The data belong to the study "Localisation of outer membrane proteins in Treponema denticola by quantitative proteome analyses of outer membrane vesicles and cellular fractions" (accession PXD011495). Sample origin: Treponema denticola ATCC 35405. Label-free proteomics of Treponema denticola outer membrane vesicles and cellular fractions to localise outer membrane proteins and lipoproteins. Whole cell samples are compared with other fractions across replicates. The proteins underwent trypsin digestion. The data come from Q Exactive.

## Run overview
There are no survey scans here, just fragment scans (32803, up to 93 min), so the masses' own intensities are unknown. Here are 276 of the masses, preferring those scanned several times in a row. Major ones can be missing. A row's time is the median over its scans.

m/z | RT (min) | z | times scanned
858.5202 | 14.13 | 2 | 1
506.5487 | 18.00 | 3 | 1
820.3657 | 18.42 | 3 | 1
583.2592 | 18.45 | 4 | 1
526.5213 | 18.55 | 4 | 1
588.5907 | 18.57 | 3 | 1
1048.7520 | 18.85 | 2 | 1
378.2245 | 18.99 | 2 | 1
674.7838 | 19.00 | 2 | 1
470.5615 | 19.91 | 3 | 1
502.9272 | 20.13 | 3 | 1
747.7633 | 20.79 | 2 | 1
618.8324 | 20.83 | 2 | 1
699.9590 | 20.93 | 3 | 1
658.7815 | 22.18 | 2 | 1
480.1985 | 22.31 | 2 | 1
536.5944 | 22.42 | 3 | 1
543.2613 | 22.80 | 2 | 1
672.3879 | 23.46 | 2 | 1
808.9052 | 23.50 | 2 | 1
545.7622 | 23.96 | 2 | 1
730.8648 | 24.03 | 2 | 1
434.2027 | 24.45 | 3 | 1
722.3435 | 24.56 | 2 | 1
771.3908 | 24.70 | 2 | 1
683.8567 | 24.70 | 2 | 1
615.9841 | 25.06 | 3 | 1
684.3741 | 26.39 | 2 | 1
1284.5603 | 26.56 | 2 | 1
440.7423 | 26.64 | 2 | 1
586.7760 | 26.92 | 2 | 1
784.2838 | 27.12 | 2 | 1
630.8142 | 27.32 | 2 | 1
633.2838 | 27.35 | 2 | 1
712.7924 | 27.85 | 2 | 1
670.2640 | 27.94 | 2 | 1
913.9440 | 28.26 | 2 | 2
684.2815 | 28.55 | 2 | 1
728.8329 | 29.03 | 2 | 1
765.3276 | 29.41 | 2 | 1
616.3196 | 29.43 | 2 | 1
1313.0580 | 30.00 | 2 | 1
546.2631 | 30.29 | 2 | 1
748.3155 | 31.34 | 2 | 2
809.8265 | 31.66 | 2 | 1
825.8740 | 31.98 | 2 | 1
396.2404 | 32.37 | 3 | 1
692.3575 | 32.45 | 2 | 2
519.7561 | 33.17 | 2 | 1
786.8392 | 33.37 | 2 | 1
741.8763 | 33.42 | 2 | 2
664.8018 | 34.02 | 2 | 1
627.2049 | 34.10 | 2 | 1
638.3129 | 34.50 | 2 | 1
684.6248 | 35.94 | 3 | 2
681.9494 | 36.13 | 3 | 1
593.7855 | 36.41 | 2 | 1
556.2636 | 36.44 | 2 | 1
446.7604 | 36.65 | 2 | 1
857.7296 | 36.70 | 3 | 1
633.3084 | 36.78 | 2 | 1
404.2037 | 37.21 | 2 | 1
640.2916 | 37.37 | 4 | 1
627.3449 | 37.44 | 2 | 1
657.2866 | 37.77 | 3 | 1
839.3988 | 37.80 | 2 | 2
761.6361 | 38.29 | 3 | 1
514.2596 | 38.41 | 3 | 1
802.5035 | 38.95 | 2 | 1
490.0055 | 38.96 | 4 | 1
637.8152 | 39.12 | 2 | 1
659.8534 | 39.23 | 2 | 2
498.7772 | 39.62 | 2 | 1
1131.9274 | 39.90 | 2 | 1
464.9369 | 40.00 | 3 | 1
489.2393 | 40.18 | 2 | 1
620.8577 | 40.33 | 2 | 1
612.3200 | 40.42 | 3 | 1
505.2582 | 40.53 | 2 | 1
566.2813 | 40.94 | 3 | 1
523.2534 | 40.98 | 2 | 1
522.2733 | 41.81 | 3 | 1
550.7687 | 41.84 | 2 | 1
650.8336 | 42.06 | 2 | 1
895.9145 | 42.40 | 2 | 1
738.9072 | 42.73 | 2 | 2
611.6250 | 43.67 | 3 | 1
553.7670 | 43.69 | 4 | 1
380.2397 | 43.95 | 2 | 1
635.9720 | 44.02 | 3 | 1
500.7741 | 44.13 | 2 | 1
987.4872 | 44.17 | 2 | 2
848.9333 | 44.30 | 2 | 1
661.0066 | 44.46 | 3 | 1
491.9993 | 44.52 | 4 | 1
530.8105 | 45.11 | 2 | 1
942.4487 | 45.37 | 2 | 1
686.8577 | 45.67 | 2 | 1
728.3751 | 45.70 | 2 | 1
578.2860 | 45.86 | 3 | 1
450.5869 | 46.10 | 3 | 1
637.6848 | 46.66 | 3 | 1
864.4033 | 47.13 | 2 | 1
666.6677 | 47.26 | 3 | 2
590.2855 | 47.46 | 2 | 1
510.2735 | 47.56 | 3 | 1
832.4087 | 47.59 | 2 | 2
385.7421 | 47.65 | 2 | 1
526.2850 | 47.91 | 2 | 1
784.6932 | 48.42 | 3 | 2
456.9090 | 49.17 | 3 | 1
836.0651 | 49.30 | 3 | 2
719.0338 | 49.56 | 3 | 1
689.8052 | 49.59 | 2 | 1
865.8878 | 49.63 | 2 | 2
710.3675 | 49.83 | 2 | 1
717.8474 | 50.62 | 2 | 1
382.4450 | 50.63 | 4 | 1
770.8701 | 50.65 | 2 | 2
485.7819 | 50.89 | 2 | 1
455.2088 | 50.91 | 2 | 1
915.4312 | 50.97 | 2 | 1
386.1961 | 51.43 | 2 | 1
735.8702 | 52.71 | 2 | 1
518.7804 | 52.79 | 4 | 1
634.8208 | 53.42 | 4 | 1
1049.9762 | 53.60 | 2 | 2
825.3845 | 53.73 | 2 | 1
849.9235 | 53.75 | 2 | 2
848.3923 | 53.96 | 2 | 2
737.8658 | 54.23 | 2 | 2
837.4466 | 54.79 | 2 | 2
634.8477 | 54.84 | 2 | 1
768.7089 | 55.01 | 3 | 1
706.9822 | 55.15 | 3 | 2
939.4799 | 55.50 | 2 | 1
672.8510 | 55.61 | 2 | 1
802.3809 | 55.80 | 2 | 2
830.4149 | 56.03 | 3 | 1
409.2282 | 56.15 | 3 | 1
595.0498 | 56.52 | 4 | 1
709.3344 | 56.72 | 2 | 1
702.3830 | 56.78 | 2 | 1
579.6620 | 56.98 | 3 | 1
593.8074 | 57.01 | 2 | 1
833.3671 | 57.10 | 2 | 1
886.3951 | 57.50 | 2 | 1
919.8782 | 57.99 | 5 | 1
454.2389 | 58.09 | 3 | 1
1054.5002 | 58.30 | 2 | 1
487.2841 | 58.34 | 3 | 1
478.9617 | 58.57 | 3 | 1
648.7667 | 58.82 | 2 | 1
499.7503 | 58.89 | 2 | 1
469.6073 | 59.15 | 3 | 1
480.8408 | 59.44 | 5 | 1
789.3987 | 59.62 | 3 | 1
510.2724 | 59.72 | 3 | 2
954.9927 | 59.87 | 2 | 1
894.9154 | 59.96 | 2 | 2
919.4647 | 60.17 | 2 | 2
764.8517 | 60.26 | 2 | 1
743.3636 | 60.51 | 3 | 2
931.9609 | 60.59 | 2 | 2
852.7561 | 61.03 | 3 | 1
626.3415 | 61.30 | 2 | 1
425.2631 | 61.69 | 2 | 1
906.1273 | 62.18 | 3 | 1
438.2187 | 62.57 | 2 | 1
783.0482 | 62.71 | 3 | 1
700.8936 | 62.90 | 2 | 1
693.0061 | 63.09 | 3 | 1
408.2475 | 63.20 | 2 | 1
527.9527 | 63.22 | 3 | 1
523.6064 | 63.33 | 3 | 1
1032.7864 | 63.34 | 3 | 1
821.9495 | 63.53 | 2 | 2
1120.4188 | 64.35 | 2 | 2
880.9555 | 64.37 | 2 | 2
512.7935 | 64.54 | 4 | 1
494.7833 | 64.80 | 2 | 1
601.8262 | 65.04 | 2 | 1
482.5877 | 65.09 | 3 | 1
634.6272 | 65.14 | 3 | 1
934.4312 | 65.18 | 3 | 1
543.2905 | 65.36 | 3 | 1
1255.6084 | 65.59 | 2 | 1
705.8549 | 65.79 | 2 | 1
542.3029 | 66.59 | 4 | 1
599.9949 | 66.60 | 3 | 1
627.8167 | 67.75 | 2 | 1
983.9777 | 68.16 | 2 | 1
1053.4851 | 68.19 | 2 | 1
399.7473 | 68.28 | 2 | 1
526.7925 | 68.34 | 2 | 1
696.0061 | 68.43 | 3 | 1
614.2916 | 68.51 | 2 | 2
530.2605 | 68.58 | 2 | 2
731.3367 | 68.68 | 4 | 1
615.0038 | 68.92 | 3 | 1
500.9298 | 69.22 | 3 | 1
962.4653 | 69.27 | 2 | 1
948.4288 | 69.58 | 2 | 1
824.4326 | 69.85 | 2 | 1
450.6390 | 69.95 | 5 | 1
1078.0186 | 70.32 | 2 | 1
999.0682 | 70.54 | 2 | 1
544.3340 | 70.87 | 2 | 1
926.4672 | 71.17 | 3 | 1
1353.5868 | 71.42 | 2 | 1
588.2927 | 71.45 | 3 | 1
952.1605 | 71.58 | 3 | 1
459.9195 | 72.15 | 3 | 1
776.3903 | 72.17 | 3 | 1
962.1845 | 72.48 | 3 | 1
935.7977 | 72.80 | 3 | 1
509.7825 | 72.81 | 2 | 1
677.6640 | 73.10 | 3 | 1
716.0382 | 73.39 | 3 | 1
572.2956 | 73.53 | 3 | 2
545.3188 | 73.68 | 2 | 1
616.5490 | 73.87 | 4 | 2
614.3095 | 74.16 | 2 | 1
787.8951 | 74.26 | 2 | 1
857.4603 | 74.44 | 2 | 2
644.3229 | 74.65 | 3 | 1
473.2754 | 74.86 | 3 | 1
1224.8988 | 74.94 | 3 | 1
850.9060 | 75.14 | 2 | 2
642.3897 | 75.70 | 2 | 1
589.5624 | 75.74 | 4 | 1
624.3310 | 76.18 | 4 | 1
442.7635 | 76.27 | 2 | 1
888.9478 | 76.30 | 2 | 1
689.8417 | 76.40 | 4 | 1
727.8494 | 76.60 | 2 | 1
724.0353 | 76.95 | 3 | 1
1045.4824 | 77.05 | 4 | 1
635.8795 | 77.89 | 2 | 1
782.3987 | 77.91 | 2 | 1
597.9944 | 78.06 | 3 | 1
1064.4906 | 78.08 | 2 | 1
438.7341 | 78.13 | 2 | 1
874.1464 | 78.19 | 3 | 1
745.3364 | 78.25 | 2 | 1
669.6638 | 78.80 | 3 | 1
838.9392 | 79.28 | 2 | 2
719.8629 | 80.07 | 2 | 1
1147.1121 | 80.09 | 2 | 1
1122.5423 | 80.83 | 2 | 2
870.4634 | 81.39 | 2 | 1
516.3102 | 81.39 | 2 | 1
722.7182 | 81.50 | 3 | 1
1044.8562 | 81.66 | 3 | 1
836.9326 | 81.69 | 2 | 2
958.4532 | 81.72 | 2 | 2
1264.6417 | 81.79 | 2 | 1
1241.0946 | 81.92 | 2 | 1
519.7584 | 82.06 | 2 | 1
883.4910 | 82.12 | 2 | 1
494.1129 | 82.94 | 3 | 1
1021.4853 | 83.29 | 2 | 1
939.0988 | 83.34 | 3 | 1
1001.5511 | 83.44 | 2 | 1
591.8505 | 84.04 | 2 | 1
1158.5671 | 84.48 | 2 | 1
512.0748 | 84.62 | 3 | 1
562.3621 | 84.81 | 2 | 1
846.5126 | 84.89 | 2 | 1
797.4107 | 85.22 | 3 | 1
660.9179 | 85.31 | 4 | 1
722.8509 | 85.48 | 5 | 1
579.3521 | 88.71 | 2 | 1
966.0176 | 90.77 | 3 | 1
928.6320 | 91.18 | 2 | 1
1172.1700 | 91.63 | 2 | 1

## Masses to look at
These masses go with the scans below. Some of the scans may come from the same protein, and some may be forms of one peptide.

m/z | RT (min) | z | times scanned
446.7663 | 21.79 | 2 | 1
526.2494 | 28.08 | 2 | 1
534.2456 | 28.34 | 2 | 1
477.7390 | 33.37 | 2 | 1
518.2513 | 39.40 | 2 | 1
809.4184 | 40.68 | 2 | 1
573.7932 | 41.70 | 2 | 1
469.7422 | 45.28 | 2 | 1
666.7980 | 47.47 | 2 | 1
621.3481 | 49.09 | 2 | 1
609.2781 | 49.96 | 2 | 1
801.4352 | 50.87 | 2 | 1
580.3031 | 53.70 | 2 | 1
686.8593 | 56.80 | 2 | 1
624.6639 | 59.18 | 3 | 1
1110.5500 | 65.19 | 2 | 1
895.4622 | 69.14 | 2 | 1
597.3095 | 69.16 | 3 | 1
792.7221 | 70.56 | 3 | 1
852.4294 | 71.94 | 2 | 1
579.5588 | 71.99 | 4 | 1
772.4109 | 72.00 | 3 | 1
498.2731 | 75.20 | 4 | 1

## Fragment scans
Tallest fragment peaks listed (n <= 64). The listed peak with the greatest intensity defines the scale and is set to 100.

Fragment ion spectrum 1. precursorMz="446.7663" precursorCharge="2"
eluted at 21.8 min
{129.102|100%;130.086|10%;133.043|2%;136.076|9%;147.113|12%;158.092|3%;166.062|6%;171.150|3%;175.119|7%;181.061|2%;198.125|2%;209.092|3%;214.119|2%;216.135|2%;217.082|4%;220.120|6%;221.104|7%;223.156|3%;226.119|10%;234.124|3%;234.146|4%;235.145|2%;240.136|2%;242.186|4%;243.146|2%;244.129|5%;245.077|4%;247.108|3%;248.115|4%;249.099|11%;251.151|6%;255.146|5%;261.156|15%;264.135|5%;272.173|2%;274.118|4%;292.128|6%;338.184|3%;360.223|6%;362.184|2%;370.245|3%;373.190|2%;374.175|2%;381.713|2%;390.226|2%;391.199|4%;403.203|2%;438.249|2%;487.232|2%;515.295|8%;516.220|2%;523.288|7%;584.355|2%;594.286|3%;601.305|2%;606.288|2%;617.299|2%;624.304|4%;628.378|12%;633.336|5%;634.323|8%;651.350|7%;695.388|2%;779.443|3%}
Ranking:
1. LKQYVNK (99%)
From: Uncharacterized protein (TDE_0160, Q73RD0)
Peak identities:
m/z 147.113: y1
m/z 261.156: y2
m/z 360.223: y3
m/z 523.288: y4
m/z 651.350: y5
m/z 779.443: y6
m/z 390.226: y6²⁺
m/z 242.186: b2
m/z 370.245: b3
m/z 129.102: y1-H2O
m/z 130.086: y1-NH3
m/z 243.146: y2-H2O
m/z 244.129: y2-NH3
m/z 634.323: y5-NH3
m/z 381.713: y6-NH3²⁺
m/z 515.295: b4-H2O
m/z 438.249: p-NH3²⁺
m/z 391.199: internal QYV
m/z 136.076: immonium Y

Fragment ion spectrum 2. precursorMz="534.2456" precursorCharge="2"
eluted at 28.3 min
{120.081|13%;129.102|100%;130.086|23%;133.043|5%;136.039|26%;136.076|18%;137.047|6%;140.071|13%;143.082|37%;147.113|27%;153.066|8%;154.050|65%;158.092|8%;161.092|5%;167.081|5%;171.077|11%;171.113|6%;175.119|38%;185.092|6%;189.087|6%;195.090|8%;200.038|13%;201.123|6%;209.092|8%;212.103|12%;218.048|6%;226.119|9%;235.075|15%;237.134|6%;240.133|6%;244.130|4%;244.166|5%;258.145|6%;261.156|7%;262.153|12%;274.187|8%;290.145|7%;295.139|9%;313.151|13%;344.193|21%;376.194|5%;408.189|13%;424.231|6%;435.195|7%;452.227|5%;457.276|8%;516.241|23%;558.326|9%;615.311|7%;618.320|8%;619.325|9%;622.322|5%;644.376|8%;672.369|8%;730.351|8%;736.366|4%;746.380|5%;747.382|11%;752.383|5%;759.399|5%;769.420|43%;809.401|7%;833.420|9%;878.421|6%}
Ranking:
1. SM(ox)PNTIGGM(ox)K (90%)
From: Hemin-binding protein B (hbpB, Q73L11)
Peak identities:
m/z 147.113: y1
m/z 408.189: y4
m/z 622.322: y6
m/z 736.366: y7
m/z 833.420: y8
m/z 235.075: b2
m/z 129.102: y1-H2O
m/z 130.086: y1-NH3
m/z 344.193: y4-CH4SO
m/z 457.276: y5-CH4SO
m/z 558.326: y6-CH4SO
m/z 672.369: y7-CH4SO
m/z 769.420: y8-CH4SO
m/z 171.077: b2-CH4SO

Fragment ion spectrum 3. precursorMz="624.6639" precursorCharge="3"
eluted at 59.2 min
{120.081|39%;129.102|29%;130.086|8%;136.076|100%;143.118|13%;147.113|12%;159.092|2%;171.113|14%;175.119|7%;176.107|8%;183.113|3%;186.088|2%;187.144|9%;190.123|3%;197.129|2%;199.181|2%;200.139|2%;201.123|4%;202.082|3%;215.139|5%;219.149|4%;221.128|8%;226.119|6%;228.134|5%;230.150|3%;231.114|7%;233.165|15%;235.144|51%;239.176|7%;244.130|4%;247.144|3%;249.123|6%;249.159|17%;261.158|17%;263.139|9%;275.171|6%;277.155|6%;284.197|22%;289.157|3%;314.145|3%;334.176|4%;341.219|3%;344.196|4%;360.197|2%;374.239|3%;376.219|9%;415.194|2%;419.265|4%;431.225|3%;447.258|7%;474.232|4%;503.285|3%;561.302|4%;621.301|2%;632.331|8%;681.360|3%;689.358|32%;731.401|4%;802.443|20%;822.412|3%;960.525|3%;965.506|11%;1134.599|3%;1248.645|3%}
Ranking:
1. YVFTLNSSTKVEELNK (99%)
From: Uncharacterized protein (TDE_0160, Q73RD0)
Peak identities:
m/z 147.113: y1
m/z 261.158: y2
m/z 374.239: y3
m/z 503.285: y4
m/z 632.331: y5
m/z 731.401: y6
m/z 960.525: y8
m/z 1134.599: y10
m/z 1248.645: y11
m/z 681.360: y12²⁺
m/z 263.139: b2
m/z 129.102: y1-H2O
m/z 130.086: y1-NH3
m/z 244.130: y2-NH3
m/z 235.144: a2
m/z 187.144: internal TL-CO
m/z 197.129: internal TL-H2O
m/z 200.139: internal LN-CO
m/z 202.082: internal NS
m/z 215.139: internal TL
m/z 219.149: internal VF-CO
m/z 221.128: internal FT-CO
m/z 228.134: internal LN
m/z 230.150: internal TK
m/z 231.114: internal FT-H2O
m/z 247.144: internal VF
m/z 249.123: internal FT
m/z 120.081: immonium F
m/z 136.076: immonium Y

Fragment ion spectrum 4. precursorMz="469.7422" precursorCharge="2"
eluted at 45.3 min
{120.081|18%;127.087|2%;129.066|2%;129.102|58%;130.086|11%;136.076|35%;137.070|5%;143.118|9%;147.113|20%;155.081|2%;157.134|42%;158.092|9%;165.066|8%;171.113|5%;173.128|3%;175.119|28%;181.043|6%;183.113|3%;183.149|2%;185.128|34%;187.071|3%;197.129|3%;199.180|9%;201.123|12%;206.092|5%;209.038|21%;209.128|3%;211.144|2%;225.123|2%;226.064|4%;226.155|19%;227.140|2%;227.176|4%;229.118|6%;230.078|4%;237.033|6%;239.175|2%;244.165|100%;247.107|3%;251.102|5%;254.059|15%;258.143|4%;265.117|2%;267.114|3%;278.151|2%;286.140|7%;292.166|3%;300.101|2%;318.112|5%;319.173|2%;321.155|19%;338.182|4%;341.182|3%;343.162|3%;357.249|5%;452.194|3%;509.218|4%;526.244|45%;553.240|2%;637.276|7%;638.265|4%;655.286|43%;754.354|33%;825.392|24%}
Ranking:
1. LAVEGMYR (99%)
From: Hemin-binding protein B (hbpB, Q73L11)
Peak identities:
m/z 175.119: y1
m/z 338.182: y2
m/z 526.244: y4
m/z 655.286: y5
m/z 754.354: y6
m/z 825.392: y7
m/z 185.128: b2
m/z 158.092: y1-NH3
m/z 321.155: y2-NH3
m/z 452.194: y3-NH3
m/z 509.218: y4-NH3
m/z 637.276: y5-H2O
m/z 638.265: y5-NH3
m/z 157.134: a2
m/z 143.118: internal AV-CO
m/z 171.113: internal AV
m/z 187.071: internal EG
m/z 201.123: internal VE-CO
m/z 229.118: internal VE
m/z 286.140: internal VEG
m/z 300.101: internal EGM-H2O
m/z 318.112: internal EGM
m/z 136.076: immonium Y

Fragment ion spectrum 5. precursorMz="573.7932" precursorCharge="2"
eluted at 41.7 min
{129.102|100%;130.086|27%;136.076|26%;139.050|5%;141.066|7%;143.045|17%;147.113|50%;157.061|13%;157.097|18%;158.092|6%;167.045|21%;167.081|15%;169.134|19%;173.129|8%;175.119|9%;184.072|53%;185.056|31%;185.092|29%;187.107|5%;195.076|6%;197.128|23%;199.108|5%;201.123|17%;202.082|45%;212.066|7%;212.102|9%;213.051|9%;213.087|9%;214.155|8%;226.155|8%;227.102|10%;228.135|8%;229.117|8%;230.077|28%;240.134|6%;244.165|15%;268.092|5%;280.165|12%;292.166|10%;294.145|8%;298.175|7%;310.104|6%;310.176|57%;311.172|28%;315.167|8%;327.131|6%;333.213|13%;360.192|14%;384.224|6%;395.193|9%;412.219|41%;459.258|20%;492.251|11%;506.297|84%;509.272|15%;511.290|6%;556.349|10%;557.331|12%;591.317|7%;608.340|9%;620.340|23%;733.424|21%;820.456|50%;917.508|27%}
Ranking:
1. NDPSLNPVYK (99%)
From: Hemin-binding protein B (hbpB, Q73L11)
Peak identities:
m/z 147.113: y1
m/z 310.176: y2
m/z 506.297: y4
m/z 620.340: y5
m/z 733.424: y6
m/z 820.456: y7
m/z 917.508: y8
m/z 459.258: y8²⁺
m/z 230.077: b2
m/z 327.131: b3
m/z 129.102: y1-H2O
m/z 130.086: y1-NH3
m/z 292.166: y2-H2O
m/z 212.066: b2-H2O
m/z 213.051: b2-NH3
m/z 310.104: b3-NH3
m/z 202.082: a2
m/z 157.097: internal PS-CO
m/z 167.081: internal PS-H2O
m/z 169.134: internal PV-CO
m/z 173.129: internal SL-CO
m/z 185.092: internal PS
m/z 197.128: internal PV
m/z 201.123: internal SL
m/z 212.102: internal NP
m/z 213.087: internal DP
m/z 228.135: internal LN
m/z 280.165: internal PSL-H2O
m/z 298.175: internal PSL
m/z 311.172: internal NPV
m/z 315.167: internal SLN
m/z 360.192: internal PVY
m/z 412.219: internal PSLN
m/z 509.272: internal PSLNP
m/z 608.340: internal PSLNPV
m/z 136.076: immonium Y

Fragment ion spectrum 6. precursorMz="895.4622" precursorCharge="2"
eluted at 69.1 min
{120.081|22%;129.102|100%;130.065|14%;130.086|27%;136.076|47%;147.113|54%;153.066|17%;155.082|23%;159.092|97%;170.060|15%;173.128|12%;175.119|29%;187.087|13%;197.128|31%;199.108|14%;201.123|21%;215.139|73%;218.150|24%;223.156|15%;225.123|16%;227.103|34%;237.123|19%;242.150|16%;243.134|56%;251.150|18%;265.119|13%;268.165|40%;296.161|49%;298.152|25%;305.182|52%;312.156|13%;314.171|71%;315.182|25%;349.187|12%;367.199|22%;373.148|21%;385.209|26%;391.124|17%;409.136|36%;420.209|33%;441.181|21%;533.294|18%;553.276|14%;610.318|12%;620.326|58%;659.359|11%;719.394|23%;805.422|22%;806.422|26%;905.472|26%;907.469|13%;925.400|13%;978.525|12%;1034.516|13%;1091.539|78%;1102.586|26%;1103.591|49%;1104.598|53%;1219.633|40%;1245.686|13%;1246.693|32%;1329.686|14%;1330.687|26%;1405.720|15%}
Ranking:
1. ELAAWKGEWVSLDSAK (99%)
From: Hemin-binding protein B (hbpB, Q73L11)
Peak identities:
m/z 147.113: y1
m/z 218.150: y2
m/z 305.182: y3
m/z 420.209: y4
m/z 533.294: y5
m/z 620.326: y6
m/z 719.394: y7
m/z 905.472: y8
m/z 1034.516: y9
m/z 1091.539: y10
m/z 1219.633: y11
m/z 610.318: y11²⁺
m/z 1405.720: y12
m/z 243.134: b2
m/z 314.171: b3
m/z 385.209: b4
m/z 129.102: y1-H2O
m/z 130.086: y1-NH3
m/z 201.123: y2-NH3
m/z 225.123: b2-H2O
m/z 296.161: b3-H2O
m/z 367.199: b4-H2O
m/z 553.276: b5-H2O
m/z 215.139: a2
m/z 315.182: internal WK
m/z 373.148: internal GEW
m/z 159.092: immonium W

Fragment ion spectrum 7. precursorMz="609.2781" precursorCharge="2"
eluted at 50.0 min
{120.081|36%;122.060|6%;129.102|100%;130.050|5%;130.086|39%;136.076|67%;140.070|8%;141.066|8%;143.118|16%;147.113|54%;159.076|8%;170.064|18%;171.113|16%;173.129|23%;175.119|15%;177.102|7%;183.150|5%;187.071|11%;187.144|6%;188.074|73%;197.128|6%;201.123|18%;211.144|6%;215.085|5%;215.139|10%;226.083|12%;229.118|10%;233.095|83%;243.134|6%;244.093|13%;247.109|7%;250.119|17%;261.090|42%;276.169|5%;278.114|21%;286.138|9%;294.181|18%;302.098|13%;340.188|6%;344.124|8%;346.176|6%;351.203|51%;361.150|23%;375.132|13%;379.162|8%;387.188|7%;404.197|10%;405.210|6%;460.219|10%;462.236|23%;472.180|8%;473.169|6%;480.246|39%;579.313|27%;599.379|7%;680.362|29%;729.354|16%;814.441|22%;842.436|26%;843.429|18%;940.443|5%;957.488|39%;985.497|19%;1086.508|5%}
Ranking:
1. MENYTVEGFK (99%)
From: Hemin-binding protein B (hbpB, Q73L11)
Peak identities:
m/z 147.113: y1
m/z 294.181: y2
m/z 351.203: y3
m/z 480.246: y4
m/z 579.313: y5
m/z 680.362: y6
m/z 843.429: y7
m/z 1086.508: y9
m/z 261.090: b2
m/z 375.132: b3
m/z 129.102: y1-H2O
m/z 130.086: y1-NH3
m/z 276.169: y2-H2O
m/z 462.236: y4-H2O
m/z 940.443: y8-NH3
m/z 233.095: a2
m/z 159.076: internal EG-CO
m/z 173.129: internal TV-CO
m/z 187.071: internal EG
m/z 201.123: internal TV
m/z 226.083: internal EN-H2O
m/z 229.118: internal VE
m/z 244.093: internal EN
m/z 250.119: internal NY-CO
m/z 278.114: internal NY
m/z 286.138: internal VEG
m/z 361.150: internal NYT-H2O
m/z 379.162: internal NYT
m/z 387.188: internal TVEG
m/z 120.081: immonium F
m/z 136.076: immonium Y

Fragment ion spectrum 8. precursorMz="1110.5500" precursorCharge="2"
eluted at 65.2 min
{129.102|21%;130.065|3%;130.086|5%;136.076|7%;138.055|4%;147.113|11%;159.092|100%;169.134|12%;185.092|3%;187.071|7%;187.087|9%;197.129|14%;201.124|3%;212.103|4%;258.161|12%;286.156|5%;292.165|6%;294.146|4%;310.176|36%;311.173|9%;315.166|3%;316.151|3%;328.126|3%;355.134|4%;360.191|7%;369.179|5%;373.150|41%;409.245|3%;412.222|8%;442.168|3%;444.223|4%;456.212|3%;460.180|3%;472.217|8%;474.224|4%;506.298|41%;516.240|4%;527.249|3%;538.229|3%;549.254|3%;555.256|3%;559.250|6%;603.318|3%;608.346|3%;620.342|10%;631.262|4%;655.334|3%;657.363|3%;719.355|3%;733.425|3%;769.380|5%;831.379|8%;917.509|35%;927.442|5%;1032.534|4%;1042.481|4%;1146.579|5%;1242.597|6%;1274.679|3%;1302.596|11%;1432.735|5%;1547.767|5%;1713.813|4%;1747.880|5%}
Ranking:
1. GEWVSLDSAKNDPSLNPVYK picked at isotope +1 (99%)
From: Hemin-binding protein B (hbpB, Q73L11)
Peak identities:
m/z 147.113: y1
m/z 310.176: y2
m/z 409.245: y3
m/z 506.298: y4
m/z 620.342: y5
m/z 733.425: y6
m/z 917.509: y8
m/z 1032.534: y9
m/z 1146.579: y10
m/z 1274.679: y11
m/z 1432.735: y13
m/z 1547.767: y14
m/z 1747.880: y16
m/z 187.071: b2
m/z 373.150: b3
m/z 472.217: b4
m/z 559.250: b5
m/z 1302.596: b12
m/z 1713.813: b16
m/z 129.102: y1-H2O
m/z 130.086: y1-NH3
m/z 292.165: y2-H2O
m/z 603.318: y5-NH3
m/z 444.223: a4
m/z 169.134: internal PV-CO
m/z 185.092: internal PS
m/z 197.129: internal PV
m/z 201.124: internal SL
m/z 212.103: internal NP
m/z 258.161: internal WV-CO
m/z 286.156: internal WV
m/z 311.173: internal NPV
m/z 315.166: internal SLN
m/z 316.151: internal SLD
m/z 360.191: internal PVY
m/z 412.222: internal PSLN
m/z 136.076: immonium Y
m/z 159.092: immonium W

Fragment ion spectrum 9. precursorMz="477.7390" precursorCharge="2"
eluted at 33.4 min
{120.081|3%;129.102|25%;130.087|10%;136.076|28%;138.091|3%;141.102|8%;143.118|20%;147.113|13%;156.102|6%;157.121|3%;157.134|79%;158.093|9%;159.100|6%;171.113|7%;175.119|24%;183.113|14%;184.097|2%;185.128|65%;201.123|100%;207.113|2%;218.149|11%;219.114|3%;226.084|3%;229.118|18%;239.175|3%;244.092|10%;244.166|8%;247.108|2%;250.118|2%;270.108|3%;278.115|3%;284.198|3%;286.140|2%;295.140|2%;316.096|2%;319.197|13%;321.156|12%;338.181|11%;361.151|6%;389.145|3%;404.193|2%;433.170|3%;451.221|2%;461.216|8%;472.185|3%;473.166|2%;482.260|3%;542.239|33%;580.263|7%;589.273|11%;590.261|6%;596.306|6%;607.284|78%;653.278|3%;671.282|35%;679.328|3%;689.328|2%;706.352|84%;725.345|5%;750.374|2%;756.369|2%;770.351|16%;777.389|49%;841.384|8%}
Relative to scan 4, this peptide measures about 15.99 Da heavier. The peaks in common include scan 4's b2, y1 and y2. Shifted by that mass: scan 4's y4 to 542.239, y5 to 671.282, y6 to 770.351, y7 to 841.384.
Ranking:
1. LAVEGM(ox)YR (99%)
From: Hemin-binding protein B (hbpB, Q73L11)
Peak identities:
m/z 175.119: y1
m/z 338.181: y2
m/z 542.239: y4
m/z 671.282: y5
m/z 770.351: y6
m/z 841.384: y7
m/z 185.128: b2
m/z 284.198: b3
m/z 158.093: y1-NH3
m/z 321.156: y2-NH3
m/z 607.284: y5-CH4SO
m/z 706.352: y6-CH4SO
m/z 777.389: y7-CH4SO
m/z 157.134: a2
m/z 286.140: internal VEG
m/z 136.076: immonium Y

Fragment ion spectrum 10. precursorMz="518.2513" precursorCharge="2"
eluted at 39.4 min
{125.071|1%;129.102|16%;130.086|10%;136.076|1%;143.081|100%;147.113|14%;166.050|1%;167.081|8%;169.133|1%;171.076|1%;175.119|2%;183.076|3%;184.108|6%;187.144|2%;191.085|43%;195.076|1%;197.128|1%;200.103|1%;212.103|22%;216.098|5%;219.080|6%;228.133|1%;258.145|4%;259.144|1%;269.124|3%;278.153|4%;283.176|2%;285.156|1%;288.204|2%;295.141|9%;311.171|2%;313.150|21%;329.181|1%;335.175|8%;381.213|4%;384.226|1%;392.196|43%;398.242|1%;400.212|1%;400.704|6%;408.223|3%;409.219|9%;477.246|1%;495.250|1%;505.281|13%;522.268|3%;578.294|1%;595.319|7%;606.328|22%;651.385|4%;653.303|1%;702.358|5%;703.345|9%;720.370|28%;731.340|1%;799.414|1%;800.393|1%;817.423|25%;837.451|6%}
Ranking:
1. SMPNTIGGMK (99%)
From: Hemin-binding protein B (hbpB, Q73L11)
Peak identities:
m/z 147.113: y1
m/z 278.153: y2
m/z 335.175: y3
m/z 392.196: y4
m/z 505.281: y5
m/z 606.328: y6
m/z 720.370: y7
m/z 817.423: y8
m/z 409.219: y8²⁺
m/z 219.080: b2
m/z 129.102: y1-H2O
m/z 130.086: y1-NH3
m/z 702.358: y7-H2O
m/z 703.345: y7-NH3
m/z 799.414: y8-H2O
m/z 800.393: y8-NH3
m/z 400.212: y8-H2O²⁺
m/z 400.704: y8-NH3²⁺
m/z 191.085: a2
m/z 184.108: internal PN-CO
m/z 212.103: internal PN
m/z 216.098: internal NT
m/z 228.133: internal IGG
m/z 295.141: internal PNT-H2O
m/z 311.171: internal NTI-H2O
m/z 313.150: internal PNT
m/z 329.181: internal NTI

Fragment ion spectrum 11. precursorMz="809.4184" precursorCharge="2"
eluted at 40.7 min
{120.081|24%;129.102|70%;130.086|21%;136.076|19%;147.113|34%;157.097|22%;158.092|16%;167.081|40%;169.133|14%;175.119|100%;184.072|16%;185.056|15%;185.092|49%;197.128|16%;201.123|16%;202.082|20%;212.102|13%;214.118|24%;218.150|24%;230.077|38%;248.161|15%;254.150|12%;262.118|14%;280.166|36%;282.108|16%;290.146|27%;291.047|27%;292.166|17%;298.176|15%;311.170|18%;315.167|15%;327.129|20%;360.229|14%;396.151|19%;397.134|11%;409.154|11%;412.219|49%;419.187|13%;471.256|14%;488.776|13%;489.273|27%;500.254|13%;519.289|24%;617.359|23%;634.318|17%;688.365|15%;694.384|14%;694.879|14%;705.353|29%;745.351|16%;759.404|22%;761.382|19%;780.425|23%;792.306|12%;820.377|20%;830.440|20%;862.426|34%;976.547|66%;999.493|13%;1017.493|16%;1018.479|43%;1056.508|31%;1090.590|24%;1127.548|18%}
Ranking:
1. NDPSLNPVYKEAAAK picked at isotope +1 (99%)
From: Hemin-binding protein B (hbpB, Q73L11)
Peak identities:
m/z 147.113: y1
m/z 218.150: y2
m/z 617.359: y6
m/z 780.425: y7
m/z 976.547: y9
m/z 488.776: y9²⁺
m/z 1090.590: y10
m/z 694.384: y13²⁺
m/z 230.077: b2
m/z 327.129: b3
m/z 129.102: y1-H2O
m/z 130.086: y1-NH3
m/z 201.123: y2-NH3
m/z 471.256: y5-H2O
m/z 396.151: b4-H2O
m/z 397.134: b4-NH3
m/z 820.377: b8-NH3
m/z 202.082: a2
m/z 214.118: internal AAA
m/z 280.166: internal PSL-H2O
m/z 298.176: internal PSL
m/z 311.170: internal NPV
m/z 315.167: internal SLN
m/z 412.219: internal PSLN
m/z 688.365: internal PVYKEA
m/z 136.076: immonium Y

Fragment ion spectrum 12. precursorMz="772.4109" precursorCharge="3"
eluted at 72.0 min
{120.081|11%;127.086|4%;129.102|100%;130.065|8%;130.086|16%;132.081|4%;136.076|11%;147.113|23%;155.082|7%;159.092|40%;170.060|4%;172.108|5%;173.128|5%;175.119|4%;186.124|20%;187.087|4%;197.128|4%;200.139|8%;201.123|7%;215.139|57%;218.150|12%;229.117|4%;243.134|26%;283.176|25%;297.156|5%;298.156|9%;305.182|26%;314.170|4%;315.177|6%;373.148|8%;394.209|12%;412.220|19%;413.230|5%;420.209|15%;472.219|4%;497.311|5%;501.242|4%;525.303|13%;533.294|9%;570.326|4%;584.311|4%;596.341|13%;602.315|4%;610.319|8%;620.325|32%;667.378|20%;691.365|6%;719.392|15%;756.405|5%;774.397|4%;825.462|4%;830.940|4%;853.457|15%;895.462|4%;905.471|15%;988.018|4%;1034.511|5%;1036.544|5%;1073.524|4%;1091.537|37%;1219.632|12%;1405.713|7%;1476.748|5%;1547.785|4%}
Ranking:
1. IEPGKELAAWKGEWVSLDSAK picked at isotope +1 (99%)
From: Hemin-binding protein B (hbpB, Q73L11)
Peak identities:
m/z 147.113: y1
m/z 218.150: y2
m/z 305.182: y3
m/z 420.209: y4
m/z 533.294: y5
m/z 620.325: y6
m/z 719.392: y7
m/z 905.471: y8
m/z 1034.511: y9
m/z 1091.537: y10
m/z 1219.632: y11
m/z 610.319: y11²⁺
m/z 1405.713: y12
m/z 1476.748: y13
m/z 1547.785: y14
m/z 774.397: y14²⁺
m/z 830.940: y15²⁺
m/z 895.462: y16²⁺
m/z 988.018: y18²⁺
m/z 1036.544: y19²⁺
m/z 691.365: y19³⁺
m/z 243.134: b2
m/z 525.303: b5
m/z 129.102: y1-H2O
m/z 130.086: y1-NH3
m/z 200.139: y2-H2O
m/z 201.123: y2-NH3
m/z 602.315: y6-H2O
m/z 1073.524: y10-H2O
m/z 215.139: a2
m/z 497.311: a5
m/z 127.086: internal PG-CO
m/z 155.082: internal PG
m/z 186.124: internal GK
m/z 229.117: internal LD
m/z 283.176: internal PGK
m/z 314.170: internal ELA
m/z 373.148: internal GEW
m/z 412.220: internal EPGK
m/z 472.219: internal GEWV
m/z 501.242: internal WKGE
m/z 596.341: internal PGKELA
m/z 159.092: immonium W

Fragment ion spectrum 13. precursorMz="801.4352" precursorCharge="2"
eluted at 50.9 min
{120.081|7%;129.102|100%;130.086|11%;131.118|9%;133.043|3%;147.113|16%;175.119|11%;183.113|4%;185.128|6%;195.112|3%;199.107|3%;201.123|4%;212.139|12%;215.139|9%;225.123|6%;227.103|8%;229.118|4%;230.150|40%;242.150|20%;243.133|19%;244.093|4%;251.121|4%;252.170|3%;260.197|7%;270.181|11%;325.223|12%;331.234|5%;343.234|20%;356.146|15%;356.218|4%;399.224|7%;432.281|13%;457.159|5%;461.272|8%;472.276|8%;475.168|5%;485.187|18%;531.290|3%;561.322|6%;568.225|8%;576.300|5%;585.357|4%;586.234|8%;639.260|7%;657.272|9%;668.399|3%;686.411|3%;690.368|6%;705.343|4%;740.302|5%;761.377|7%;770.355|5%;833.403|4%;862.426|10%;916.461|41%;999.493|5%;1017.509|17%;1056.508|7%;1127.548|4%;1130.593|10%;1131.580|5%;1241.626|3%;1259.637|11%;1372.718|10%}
Ranking:
1. TKIELTPEEETALK (99%)
From: Uncharacterized protein (TDE_0160, Q73RD0)
Peak identities:
m/z 147.113: y1
m/z 260.197: y2
m/z 331.234: y3
m/z 432.281: y4
m/z 561.322: y5
m/z 690.368: y6
m/z 916.461: y8
m/z 1017.509: y9
m/z 1130.593: y10
m/z 1259.637: y11
m/z 1372.718: y12
m/z 230.150: b2
m/z 343.234: b3
m/z 472.276: b4
m/z 585.357: b5
m/z 686.411: b6
m/z 129.102: y1-H2O
m/z 130.086: y1-NH3
m/z 999.493: y9-H2O
m/z 1241.626: y11-H2O
m/z 212.139: b2-H2O
m/z 325.223: b3-H2O
m/z 668.399: b6-H2O
m/z 185.128: internal AL
m/z 199.107: internal TP
m/z 215.139: internal LT
m/z 225.123: internal IE-H2O
m/z 227.103: internal PE
m/z 243.133: internal IE
m/z 356.146: internal PEE
m/z 356.218: internal IEL
m/z 485.187: internal PEEE
m/z 586.234: internal PEEET
m/z 657.272: internal PEEETA

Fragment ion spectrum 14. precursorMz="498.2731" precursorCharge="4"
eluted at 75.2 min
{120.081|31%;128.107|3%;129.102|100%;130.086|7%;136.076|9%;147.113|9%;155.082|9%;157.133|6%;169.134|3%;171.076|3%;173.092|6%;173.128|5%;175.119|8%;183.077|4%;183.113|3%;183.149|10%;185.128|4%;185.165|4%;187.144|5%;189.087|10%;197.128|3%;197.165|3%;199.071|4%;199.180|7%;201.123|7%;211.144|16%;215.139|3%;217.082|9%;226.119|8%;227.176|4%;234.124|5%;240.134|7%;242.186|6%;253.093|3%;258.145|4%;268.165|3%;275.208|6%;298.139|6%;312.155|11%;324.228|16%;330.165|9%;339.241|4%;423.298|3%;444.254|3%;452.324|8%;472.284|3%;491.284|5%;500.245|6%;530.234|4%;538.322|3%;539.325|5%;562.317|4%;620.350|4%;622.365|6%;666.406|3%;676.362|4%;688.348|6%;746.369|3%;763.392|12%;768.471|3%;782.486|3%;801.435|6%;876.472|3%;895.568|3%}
Ranking:
1. EAISETLKEIISNASEKK (90%)
From: Uncharacterized protein (TDE_0160, Q73RD0)
Peak identities:
m/z 147.113: y1
m/z 275.208: y2
m/z 491.284: y4
m/z 562.317: y5
m/z 676.362: y6
m/z 763.392: y7
m/z 876.472: y8
m/z 129.102: y1-H2O
m/z 130.086: y1-NH3
m/z 746.369: y7-NH3
m/z 183.077: b2-H2O
m/z 173.092: a2

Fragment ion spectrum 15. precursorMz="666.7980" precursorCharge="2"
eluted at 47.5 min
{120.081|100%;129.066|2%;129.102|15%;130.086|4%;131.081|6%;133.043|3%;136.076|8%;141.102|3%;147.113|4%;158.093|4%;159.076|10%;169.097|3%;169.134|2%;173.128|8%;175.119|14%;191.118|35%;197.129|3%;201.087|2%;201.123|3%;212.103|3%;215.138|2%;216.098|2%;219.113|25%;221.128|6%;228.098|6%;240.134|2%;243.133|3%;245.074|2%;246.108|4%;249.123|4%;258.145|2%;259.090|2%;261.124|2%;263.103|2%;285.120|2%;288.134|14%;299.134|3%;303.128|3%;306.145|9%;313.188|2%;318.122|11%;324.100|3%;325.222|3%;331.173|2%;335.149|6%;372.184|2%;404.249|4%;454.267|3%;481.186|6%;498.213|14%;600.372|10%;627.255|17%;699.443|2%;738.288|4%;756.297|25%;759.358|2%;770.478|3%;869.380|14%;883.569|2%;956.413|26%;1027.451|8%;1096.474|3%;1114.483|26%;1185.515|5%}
Ranking:
1. FASASIEEYC(cam)R (99%)
From: Uncharacterized protein (TDE_0160, Q73RD0)
Peak identities:
m/z 175.119: y1
m/z 335.149: y2
m/z 498.213: y3
m/z 627.255: y4
m/z 756.297: y5
m/z 869.380: y6
m/z 956.413: y7
m/z 1027.451: y8
m/z 1114.483: y9
m/z 1185.515: y10
m/z 219.113: b2
m/z 306.145: b3
m/z 158.093: y1-NH3
m/z 318.122: y2-NH3
m/z 481.186: y3-NH3
m/z 738.288: y5-H2O
m/z 1096.474: y9-H2O
m/z 288.134: b3-H2O
m/z 191.118: a2
m/z 131.081: internal AS-CO
m/z 159.076: internal AS
m/z 173.128: internal SI-CO
m/z 201.123: internal SI
m/z 215.138: internal IE-CO
m/z 228.098: internal SAS-H2O
m/z 243.133: internal IE
m/z 246.108: internal SAS
m/z 259.090: internal EE
m/z 324.100: internal YC(cam)
m/z 120.081: immonium F
m/z 133.043: immonium C(cam)
m/z 136.076: immonium Y

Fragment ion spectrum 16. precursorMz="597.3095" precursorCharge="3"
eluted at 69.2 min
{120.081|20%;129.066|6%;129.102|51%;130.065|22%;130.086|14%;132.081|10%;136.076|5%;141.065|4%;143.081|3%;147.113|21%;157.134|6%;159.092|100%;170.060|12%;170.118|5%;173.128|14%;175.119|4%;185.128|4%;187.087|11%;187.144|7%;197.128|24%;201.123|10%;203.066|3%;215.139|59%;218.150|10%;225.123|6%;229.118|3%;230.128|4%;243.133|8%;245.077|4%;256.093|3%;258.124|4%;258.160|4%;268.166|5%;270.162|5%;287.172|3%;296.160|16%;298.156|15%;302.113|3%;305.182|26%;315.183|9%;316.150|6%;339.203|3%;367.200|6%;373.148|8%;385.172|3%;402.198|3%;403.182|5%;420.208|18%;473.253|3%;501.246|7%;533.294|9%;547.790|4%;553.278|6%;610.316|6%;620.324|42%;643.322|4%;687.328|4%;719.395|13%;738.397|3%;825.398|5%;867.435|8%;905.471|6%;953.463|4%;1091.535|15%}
Same neutral mass as scan 6, at another charge and at about the same time. Recurring here: that scan's y3, y4, y5, y6, y7, y8, y10 and y11²⁺.
Ranking:
1. ELAAWKGEWVSLDSAK (99%)
From: Hemin-binding protein B (hbpB, Q73L11)
Peak identities:
m/z 147.113: y1
m/z 218.150: y2
m/z 305.182: y3
m/z 420.208: y4
m/z 533.294: y5
m/z 620.324: y6
m/z 719.395: y7
m/z 905.471: y8
m/z 1091.535: y10
m/z 610.316: y11²⁺
m/z 243.133: b2
m/z 129.102: y1-H2O
m/z 130.086: y1-NH3
m/z 201.123: y2-NH3
m/z 287.172: y3-H2O
m/z 402.198: y4-H2O
m/z 403.182: y4-NH3
m/z 225.123: b2-H2O
m/z 296.160: b3-H2O
m/z 367.200: b4-H2O
m/z 553.278: b5-H2O
m/z 738.397: b7-H2O
m/z 867.435: b8-H2O
m/z 215.139: a2
m/z 143.081: internal AA
m/z 157.134: internal LA-CO
m/z 185.128: internal LA
m/z 203.066: internal DS
m/z 229.118: internal LD
m/z 230.128: internal AW-CO
m/z 258.124: internal AW
m/z 315.183: internal WK
m/z 316.150: internal SLD
m/z 373.148: internal GEW
m/z 501.246: internal WKGE
m/z 159.092: immonium W

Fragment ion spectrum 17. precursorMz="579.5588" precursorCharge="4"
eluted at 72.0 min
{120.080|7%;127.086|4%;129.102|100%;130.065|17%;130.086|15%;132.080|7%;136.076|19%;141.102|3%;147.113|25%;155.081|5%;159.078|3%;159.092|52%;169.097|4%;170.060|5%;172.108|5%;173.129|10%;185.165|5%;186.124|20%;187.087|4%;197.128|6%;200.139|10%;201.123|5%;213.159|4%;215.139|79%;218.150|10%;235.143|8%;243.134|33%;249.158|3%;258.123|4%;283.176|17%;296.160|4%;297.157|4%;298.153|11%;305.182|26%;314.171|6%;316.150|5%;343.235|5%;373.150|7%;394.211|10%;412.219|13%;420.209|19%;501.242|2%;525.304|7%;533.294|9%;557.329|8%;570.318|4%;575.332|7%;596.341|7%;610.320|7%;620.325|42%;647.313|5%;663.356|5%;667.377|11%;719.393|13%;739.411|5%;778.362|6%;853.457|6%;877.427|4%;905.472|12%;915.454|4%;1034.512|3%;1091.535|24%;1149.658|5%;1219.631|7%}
Ranking:
1. IEPGKELAAWKGEWVSLDSAK picked at isotope +1 (99%)
From: Hemin-binding protein B (hbpB, Q73L11)
Peak identities:
m/z 147.113: y1
m/z 218.150: y2
m/z 305.182: y3
m/z 420.209: y4
m/z 533.294: y5
m/z 620.325: y6
m/z 719.393: y7
m/z 905.472: y8
m/z 1034.512: y9
m/z 1091.535: y10
m/z 1219.631: y11
m/z 610.320: y11²⁺
m/z 243.134: b2
m/z 525.304: b5
m/z 129.102: y1-H2O
m/z 130.086: y1-NH3
m/z 200.139: y2-H2O
m/z 201.123: y2-NH3
m/z 215.139: a2
m/z 127.086: internal PG-CO
m/z 155.081: internal PG
m/z 159.078: internal SA
m/z 186.124: internal GK
m/z 258.123: internal AW
m/z 283.176: internal PGK
m/z 296.160: internal ELA-H2O
m/z 314.171: internal ELA
m/z 316.150: internal SLD
m/z 373.150: internal GEW
m/z 412.219: internal EPGK
m/z 501.242: internal WKGE
m/z 596.341: internal PGKELA
m/z 159.092: immonium W

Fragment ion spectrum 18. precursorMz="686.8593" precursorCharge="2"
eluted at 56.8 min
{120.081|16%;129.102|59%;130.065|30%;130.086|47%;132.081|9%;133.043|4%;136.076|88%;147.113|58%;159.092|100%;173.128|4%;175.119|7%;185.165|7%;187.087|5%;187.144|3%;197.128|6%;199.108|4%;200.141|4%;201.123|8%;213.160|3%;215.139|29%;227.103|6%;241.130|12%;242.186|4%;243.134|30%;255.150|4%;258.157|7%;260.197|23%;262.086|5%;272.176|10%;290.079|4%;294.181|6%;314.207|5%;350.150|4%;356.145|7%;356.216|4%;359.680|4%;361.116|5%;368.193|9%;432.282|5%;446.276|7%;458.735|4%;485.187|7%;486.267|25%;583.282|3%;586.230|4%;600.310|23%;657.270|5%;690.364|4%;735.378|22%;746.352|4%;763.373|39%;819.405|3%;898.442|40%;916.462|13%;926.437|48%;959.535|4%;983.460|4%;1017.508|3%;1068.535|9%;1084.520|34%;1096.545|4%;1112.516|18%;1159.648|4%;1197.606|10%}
Relative to scan 13, this peptide measures about 229.15 Da lighter. Recurring here: scan 13's y1, y2, y4, y6, y8 and y9.
Ranking:
1. IELTPEEETALK (90%)
From: Uncharacterized protein (TDE_0160, Q73RD0)
Peak identities:
m/z 147.113: y1
m/z 260.197: y2
m/z 432.282: y4
m/z 690.364: y6
m/z 819.405: y7
m/z 916.462: y8
m/z 458.735: y8²⁺
m/z 1017.508: y9
m/z 243.134: b2
m/z 356.216: b3
m/z 129.102: y1-H2O
m/z 130.086: y1-NH3
m/z 242.186: y2-H2O
m/z 314.207: y3-NH3
m/z 215.139: a2
m/z 356.145: internal PEE
m/z 485.187: internal PEEE
m/z 657.270: internal PEEETA
Probable second peptide in the scan: TRIDNYYWLK (2+, m/z 686.36): b2 258.157, y3 446.276, b4 486.267, b5 600.310, b6 763.373, b7 926.437, b8 1112.516

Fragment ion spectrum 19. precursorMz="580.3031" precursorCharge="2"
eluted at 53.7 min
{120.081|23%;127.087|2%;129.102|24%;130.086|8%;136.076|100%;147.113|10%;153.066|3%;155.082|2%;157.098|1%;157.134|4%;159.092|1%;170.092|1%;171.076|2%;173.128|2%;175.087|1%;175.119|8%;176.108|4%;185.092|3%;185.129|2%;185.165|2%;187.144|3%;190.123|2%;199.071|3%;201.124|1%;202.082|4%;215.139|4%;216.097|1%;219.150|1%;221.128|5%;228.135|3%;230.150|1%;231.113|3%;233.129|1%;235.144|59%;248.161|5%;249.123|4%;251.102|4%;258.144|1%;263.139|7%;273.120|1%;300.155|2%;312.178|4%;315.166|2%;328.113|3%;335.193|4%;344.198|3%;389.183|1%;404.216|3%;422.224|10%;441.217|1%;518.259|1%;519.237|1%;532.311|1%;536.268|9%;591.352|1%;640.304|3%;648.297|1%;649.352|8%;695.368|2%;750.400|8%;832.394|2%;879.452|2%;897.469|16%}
Relative to scan 3, this peptide measures about 712.38 Da lighter. The peaks in common include that scan's b2 and y1. Shifted by that mass: that scan's y10 to 422.224 (y4 here), y11 to 536.268 (y5 here).
Ranking:
1. YVFTLNSSTK (99%)
From: Uncharacterized protein (TDE_0160, Q73RD0)
Peak identities:
m/z 147.113: y1
m/z 248.161: y2
m/z 335.193: y3
m/z 422.224: y4
m/z 536.268: y5
m/z 649.352: y6
m/z 750.400: y7
m/z 897.469: y8
m/z 263.139: b2
m/z 129.102: y1-H2O
m/z 130.086: y1-NH3
m/z 230.150: y2-H2O
m/z 404.216: y4-H2O
m/z 518.259: y5-H2O
m/z 519.237: y5-NH3
m/z 879.452: y8-H2O
m/z 235.144: a2
m/z 187.144: internal TL-CO
m/z 202.082: internal NS
m/z 215.139: internal TL
m/z 221.128: internal FT-CO
m/z 228.135: internal LN
m/z 231.113: internal FT-H2O
m/z 249.123: internal FT
m/z 315.166: internal LNS
m/z 120.081: immonium F
m/z 136.076: immonium Y

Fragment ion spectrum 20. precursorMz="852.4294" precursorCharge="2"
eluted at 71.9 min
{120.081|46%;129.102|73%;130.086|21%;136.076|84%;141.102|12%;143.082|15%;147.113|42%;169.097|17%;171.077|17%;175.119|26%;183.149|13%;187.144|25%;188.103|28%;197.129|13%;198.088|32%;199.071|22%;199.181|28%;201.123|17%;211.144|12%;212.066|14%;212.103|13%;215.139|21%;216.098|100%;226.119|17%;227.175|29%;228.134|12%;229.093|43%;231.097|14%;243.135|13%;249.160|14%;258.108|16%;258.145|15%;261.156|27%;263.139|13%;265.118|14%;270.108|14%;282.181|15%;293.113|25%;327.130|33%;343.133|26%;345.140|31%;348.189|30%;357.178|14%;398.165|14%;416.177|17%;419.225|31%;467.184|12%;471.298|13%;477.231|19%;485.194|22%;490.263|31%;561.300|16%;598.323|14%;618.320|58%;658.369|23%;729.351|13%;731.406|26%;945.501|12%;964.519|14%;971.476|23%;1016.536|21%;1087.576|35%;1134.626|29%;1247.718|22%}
Ranking:
1. NTEASIAADVIGAAASNK picked at isotope +1 (90%)
From: FMN-binding domain-containing protein (TDE_2463, Q73JS1)
Peak identities:
m/z 147.113: y1
m/z 261.156: y2
m/z 348.189: y3
m/z 419.225: y4
m/z 490.263: y5
m/z 561.300: y6
m/z 618.320: y7
m/z 731.406: y8
m/z 945.501: y10
m/z 1016.536: y11
m/z 1087.576: y12
m/z 216.098: b2
m/z 345.140: b3
m/z 416.177: b4
m/z 129.102: y1-H2O
m/z 130.086: y1-NH3
m/z 198.088: b2-H2O
m/z 199.071: b2-NH3
m/z 327.130: b3-H2O
m/z 398.165: b4-H2O
m/z 188.103: a2
m/z 143.082: internal AA
m/z 201.123: internal SI
m/z 231.097: internal TE
m/z 258.108: internal AAD
m/z 357.178: internal AADV

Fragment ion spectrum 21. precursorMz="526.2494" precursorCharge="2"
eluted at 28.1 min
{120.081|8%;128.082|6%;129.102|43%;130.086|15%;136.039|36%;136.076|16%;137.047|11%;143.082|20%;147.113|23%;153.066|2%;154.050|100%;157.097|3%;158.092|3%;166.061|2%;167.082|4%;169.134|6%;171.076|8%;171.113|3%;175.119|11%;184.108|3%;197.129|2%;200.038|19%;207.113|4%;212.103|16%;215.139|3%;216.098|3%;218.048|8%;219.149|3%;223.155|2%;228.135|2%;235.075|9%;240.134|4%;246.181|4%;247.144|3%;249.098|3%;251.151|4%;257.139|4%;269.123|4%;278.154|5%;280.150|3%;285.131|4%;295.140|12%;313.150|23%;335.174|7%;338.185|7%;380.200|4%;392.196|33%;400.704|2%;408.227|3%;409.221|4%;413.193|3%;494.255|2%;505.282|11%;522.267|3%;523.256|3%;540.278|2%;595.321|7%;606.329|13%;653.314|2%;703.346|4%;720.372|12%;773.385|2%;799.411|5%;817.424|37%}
Relative to scan 2, this peptide measures about 15.99 Da lighter. Recurring here: that scan's b2 and y1. Shifted by that mass: scan 2's y4 to 392.196, y6 to 606.329, y7 to 720.372, y8 to 817.424.
Ranking:
1. SM(ox)PNTIGGMK (99%)
From: Hemin-binding protein B (hbpB, Q73L11)
Peak identities:
m/z 147.113: y1
m/z 278.154: y2
m/z 335.174: y3
m/z 392.196: y4
m/z 505.282: y5
m/z 606.329: y6
m/z 720.372: y7
m/z 817.424: y8
m/z 235.075: b2
m/z 129.102: y1-H2O
m/z 130.086: y1-NH3
m/z 703.346: y7-NH3
m/z 799.411: y8-H2O
m/z 400.704: y8-NH3²⁺
m/z 171.076: b2-CH4SO
m/z 228.135: internal IGG
m/z 295.140: internal PNT-H2O
m/z 313.150: internal PNT
m/z 540.278: internal PNTIGG

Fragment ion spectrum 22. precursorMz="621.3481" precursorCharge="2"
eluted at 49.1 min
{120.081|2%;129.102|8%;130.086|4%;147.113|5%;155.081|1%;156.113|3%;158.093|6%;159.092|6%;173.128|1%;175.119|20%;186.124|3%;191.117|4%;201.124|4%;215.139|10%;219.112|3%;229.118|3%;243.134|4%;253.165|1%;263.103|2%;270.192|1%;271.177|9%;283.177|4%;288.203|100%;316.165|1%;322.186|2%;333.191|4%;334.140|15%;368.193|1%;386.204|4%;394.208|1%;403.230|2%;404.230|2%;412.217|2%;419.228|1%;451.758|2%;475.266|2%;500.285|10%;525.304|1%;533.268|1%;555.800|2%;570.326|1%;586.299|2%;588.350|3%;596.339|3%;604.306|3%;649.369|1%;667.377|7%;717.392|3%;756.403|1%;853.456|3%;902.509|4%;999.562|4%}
Ranking:
1. IEPGKELAAWK (99%)
From: Hemin-binding protein B (hbpB, Q73L11)
Peak identities:
m/z 147.113: y1
m/z 333.191: y2
m/z 404.230: y3
m/z 475.266: y4
m/z 588.350: y5
m/z 717.392: y6
m/z 902.509: y8
m/z 451.758: y8²⁺
m/z 999.562: y9
m/z 500.285: y9²⁺
m/z 243.134: b2
m/z 525.304: b5
m/z 129.102: y1-H2O
m/z 130.086: y1-NH3
m/z 316.165: y2-NH3
m/z 555.800: y10-H2O²⁺
m/z 215.139: a2
m/z 283.177: internal PGK
m/z 412.217: internal EPGK
m/z 596.339: internal PGKELA
m/z 159.092: immonium W

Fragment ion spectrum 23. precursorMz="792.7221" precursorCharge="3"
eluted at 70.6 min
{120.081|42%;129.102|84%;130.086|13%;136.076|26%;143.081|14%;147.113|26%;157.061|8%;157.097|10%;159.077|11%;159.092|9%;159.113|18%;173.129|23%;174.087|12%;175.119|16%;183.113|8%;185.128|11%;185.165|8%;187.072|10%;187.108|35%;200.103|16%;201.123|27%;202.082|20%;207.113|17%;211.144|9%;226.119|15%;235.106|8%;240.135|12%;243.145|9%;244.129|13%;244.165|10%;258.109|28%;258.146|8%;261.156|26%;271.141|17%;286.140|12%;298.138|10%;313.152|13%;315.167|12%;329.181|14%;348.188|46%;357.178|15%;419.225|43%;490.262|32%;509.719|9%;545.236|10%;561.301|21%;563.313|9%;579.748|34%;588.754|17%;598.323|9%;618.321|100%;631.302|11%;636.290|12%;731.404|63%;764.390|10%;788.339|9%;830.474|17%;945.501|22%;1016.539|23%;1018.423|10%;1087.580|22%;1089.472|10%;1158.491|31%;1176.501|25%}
Ranking:
1. VSDDEKNTEASIAADVIGAAASNK (99%)
From: FMN-binding domain-containing protein (TDE_2463, Q73JS1)
Peak identities:
m/z 147.113: y1
m/z 261.156: y2
m/z 348.188: y3
m/z 419.225: y4
m/z 490.262: y5
m/z 561.301: y6
m/z 618.321: y7
m/z 731.404: y8
m/z 830.474: y9
m/z 945.501: y10
m/z 1016.539: y11
m/z 1087.580: y12
m/z 187.108: b2
m/z 788.339: b7
m/z 1018.423: b9
m/z 509.719: b9²⁺
m/z 1089.472: b10
m/z 545.236: b10²⁺
m/z 1176.501: b11
m/z 588.754: b11²⁺
m/z 129.102: y1-H2O
m/z 130.086: y1-NH3
m/z 243.145: y2-H2O
m/z 244.129: y2-NH3
m/z 1158.491: b11-H2O
m/z 579.748: b11-H2O²⁺
m/z 636.290: b12-H2O²⁺
m/z 159.113: a2
m/z 143.081: internal AA
m/z 159.077: internal AS
m/z 173.129: internal SI-CO
m/z 174.087: internal SN-CO
m/z 183.113: internal SI-H2O
m/z 185.128: internal IA
m/z 187.072: internal AD
m/z 200.103: internal GAA
m/z 201.123: internal SI
m/z 202.082: internal SN
m/z 240.135: internal EK-H2O
m/z 258.109: internal AAD
m/z 258.146: internal EK
m/z 271.141: internal GAAA
m/z 286.140: internal ADV
m/z 357.178: internal AADV

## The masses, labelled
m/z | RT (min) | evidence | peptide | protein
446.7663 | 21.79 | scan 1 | LKQYVNK | Uncharacterized protein (Q73RD0)
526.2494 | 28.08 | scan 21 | SM(ox)PNTIGGMK | hbpB
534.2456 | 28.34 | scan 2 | SM(ox)PNTIGGM(ox)K | hbpB
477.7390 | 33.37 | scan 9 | LAVEGM(ox)YR | hbpB
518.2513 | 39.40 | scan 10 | SMPNTIGGMK | hbpB
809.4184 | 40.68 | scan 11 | NDPSLNPVYKEAAAK picked at isotope +1 | hbpB
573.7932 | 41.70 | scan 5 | NDPSLNPVYK | hbpB
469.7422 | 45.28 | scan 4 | LAVEGMYR | hbpB
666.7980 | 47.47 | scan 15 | FASASIEEYC(cam)R | Uncharacterized protein (Q73RD0)
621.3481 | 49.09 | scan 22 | IEPGKELAAWK | hbpB
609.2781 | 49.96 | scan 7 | MENYTVEGFK | hbpB
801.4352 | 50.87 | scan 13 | TKIELTPEEETALK | Uncharacterized protein (Q73RD0)
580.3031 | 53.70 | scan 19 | YVFTLNSSTK | Uncharacterized protein (Q73RD0)
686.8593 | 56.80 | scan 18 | IELTPEEETALK | Uncharacterized protein (Q73RD0)
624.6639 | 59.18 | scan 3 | YVFTLNSSTKVEELNK | Uncharacterized protein (Q73RD0)
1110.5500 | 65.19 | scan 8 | GEWVSLDSAKNDPSLNPVYK picked at isotope +1 | hbpB
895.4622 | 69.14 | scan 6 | ELAAWKGEWVSLDSAK | hbpB
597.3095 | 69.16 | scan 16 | ELAAWKGEWVSLDSAK | hbpB
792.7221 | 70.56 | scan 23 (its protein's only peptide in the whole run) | VSDDEKNTEASIAADVIGAAASNK | FMN-binding domain-containing protein (Q73JS1) (rests on one peptide)
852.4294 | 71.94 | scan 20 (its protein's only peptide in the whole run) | NTEASIAADVIGAAASNK picked at isotope +1 | FMN-binding domain-containing protein (Q73JS1) (rests on one peptide)
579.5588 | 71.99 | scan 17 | IEPGKELAAWKGEWVSLDSAK picked at isotope +1 | hbpB
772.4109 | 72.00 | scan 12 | IEPGKELAAWKGEWVSLDSAK picked at isotope +1 | hbpB
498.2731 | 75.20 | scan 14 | EAISETLKEIISNASEKK | Uncharacterized protein (Q73RD0)

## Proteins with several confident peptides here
- Scans 1, 3, 13, 14, 15, 18 and 19: 7 peptides of Uncharacterized protein (TDE_0160, Q73RD0). These scans cover residues 5-18, 28-45, 110-127 and 130-145 of its 183 residues.
- Scans 2, 4, 5, 6, 7, 8, 9, 10, 11, 12, 16, 17, 21 and 22: 9 peptides of Hemin-binding protein B (hbpB, Q73L11). These scans cover residues 26-89 of its 403 residues.
- Scans 20 and 23: 2 peptides of FMN-binding domain-containing protein (TDE_2463, Q73JS1). These scans cover residues 64-87 of its 207 residues.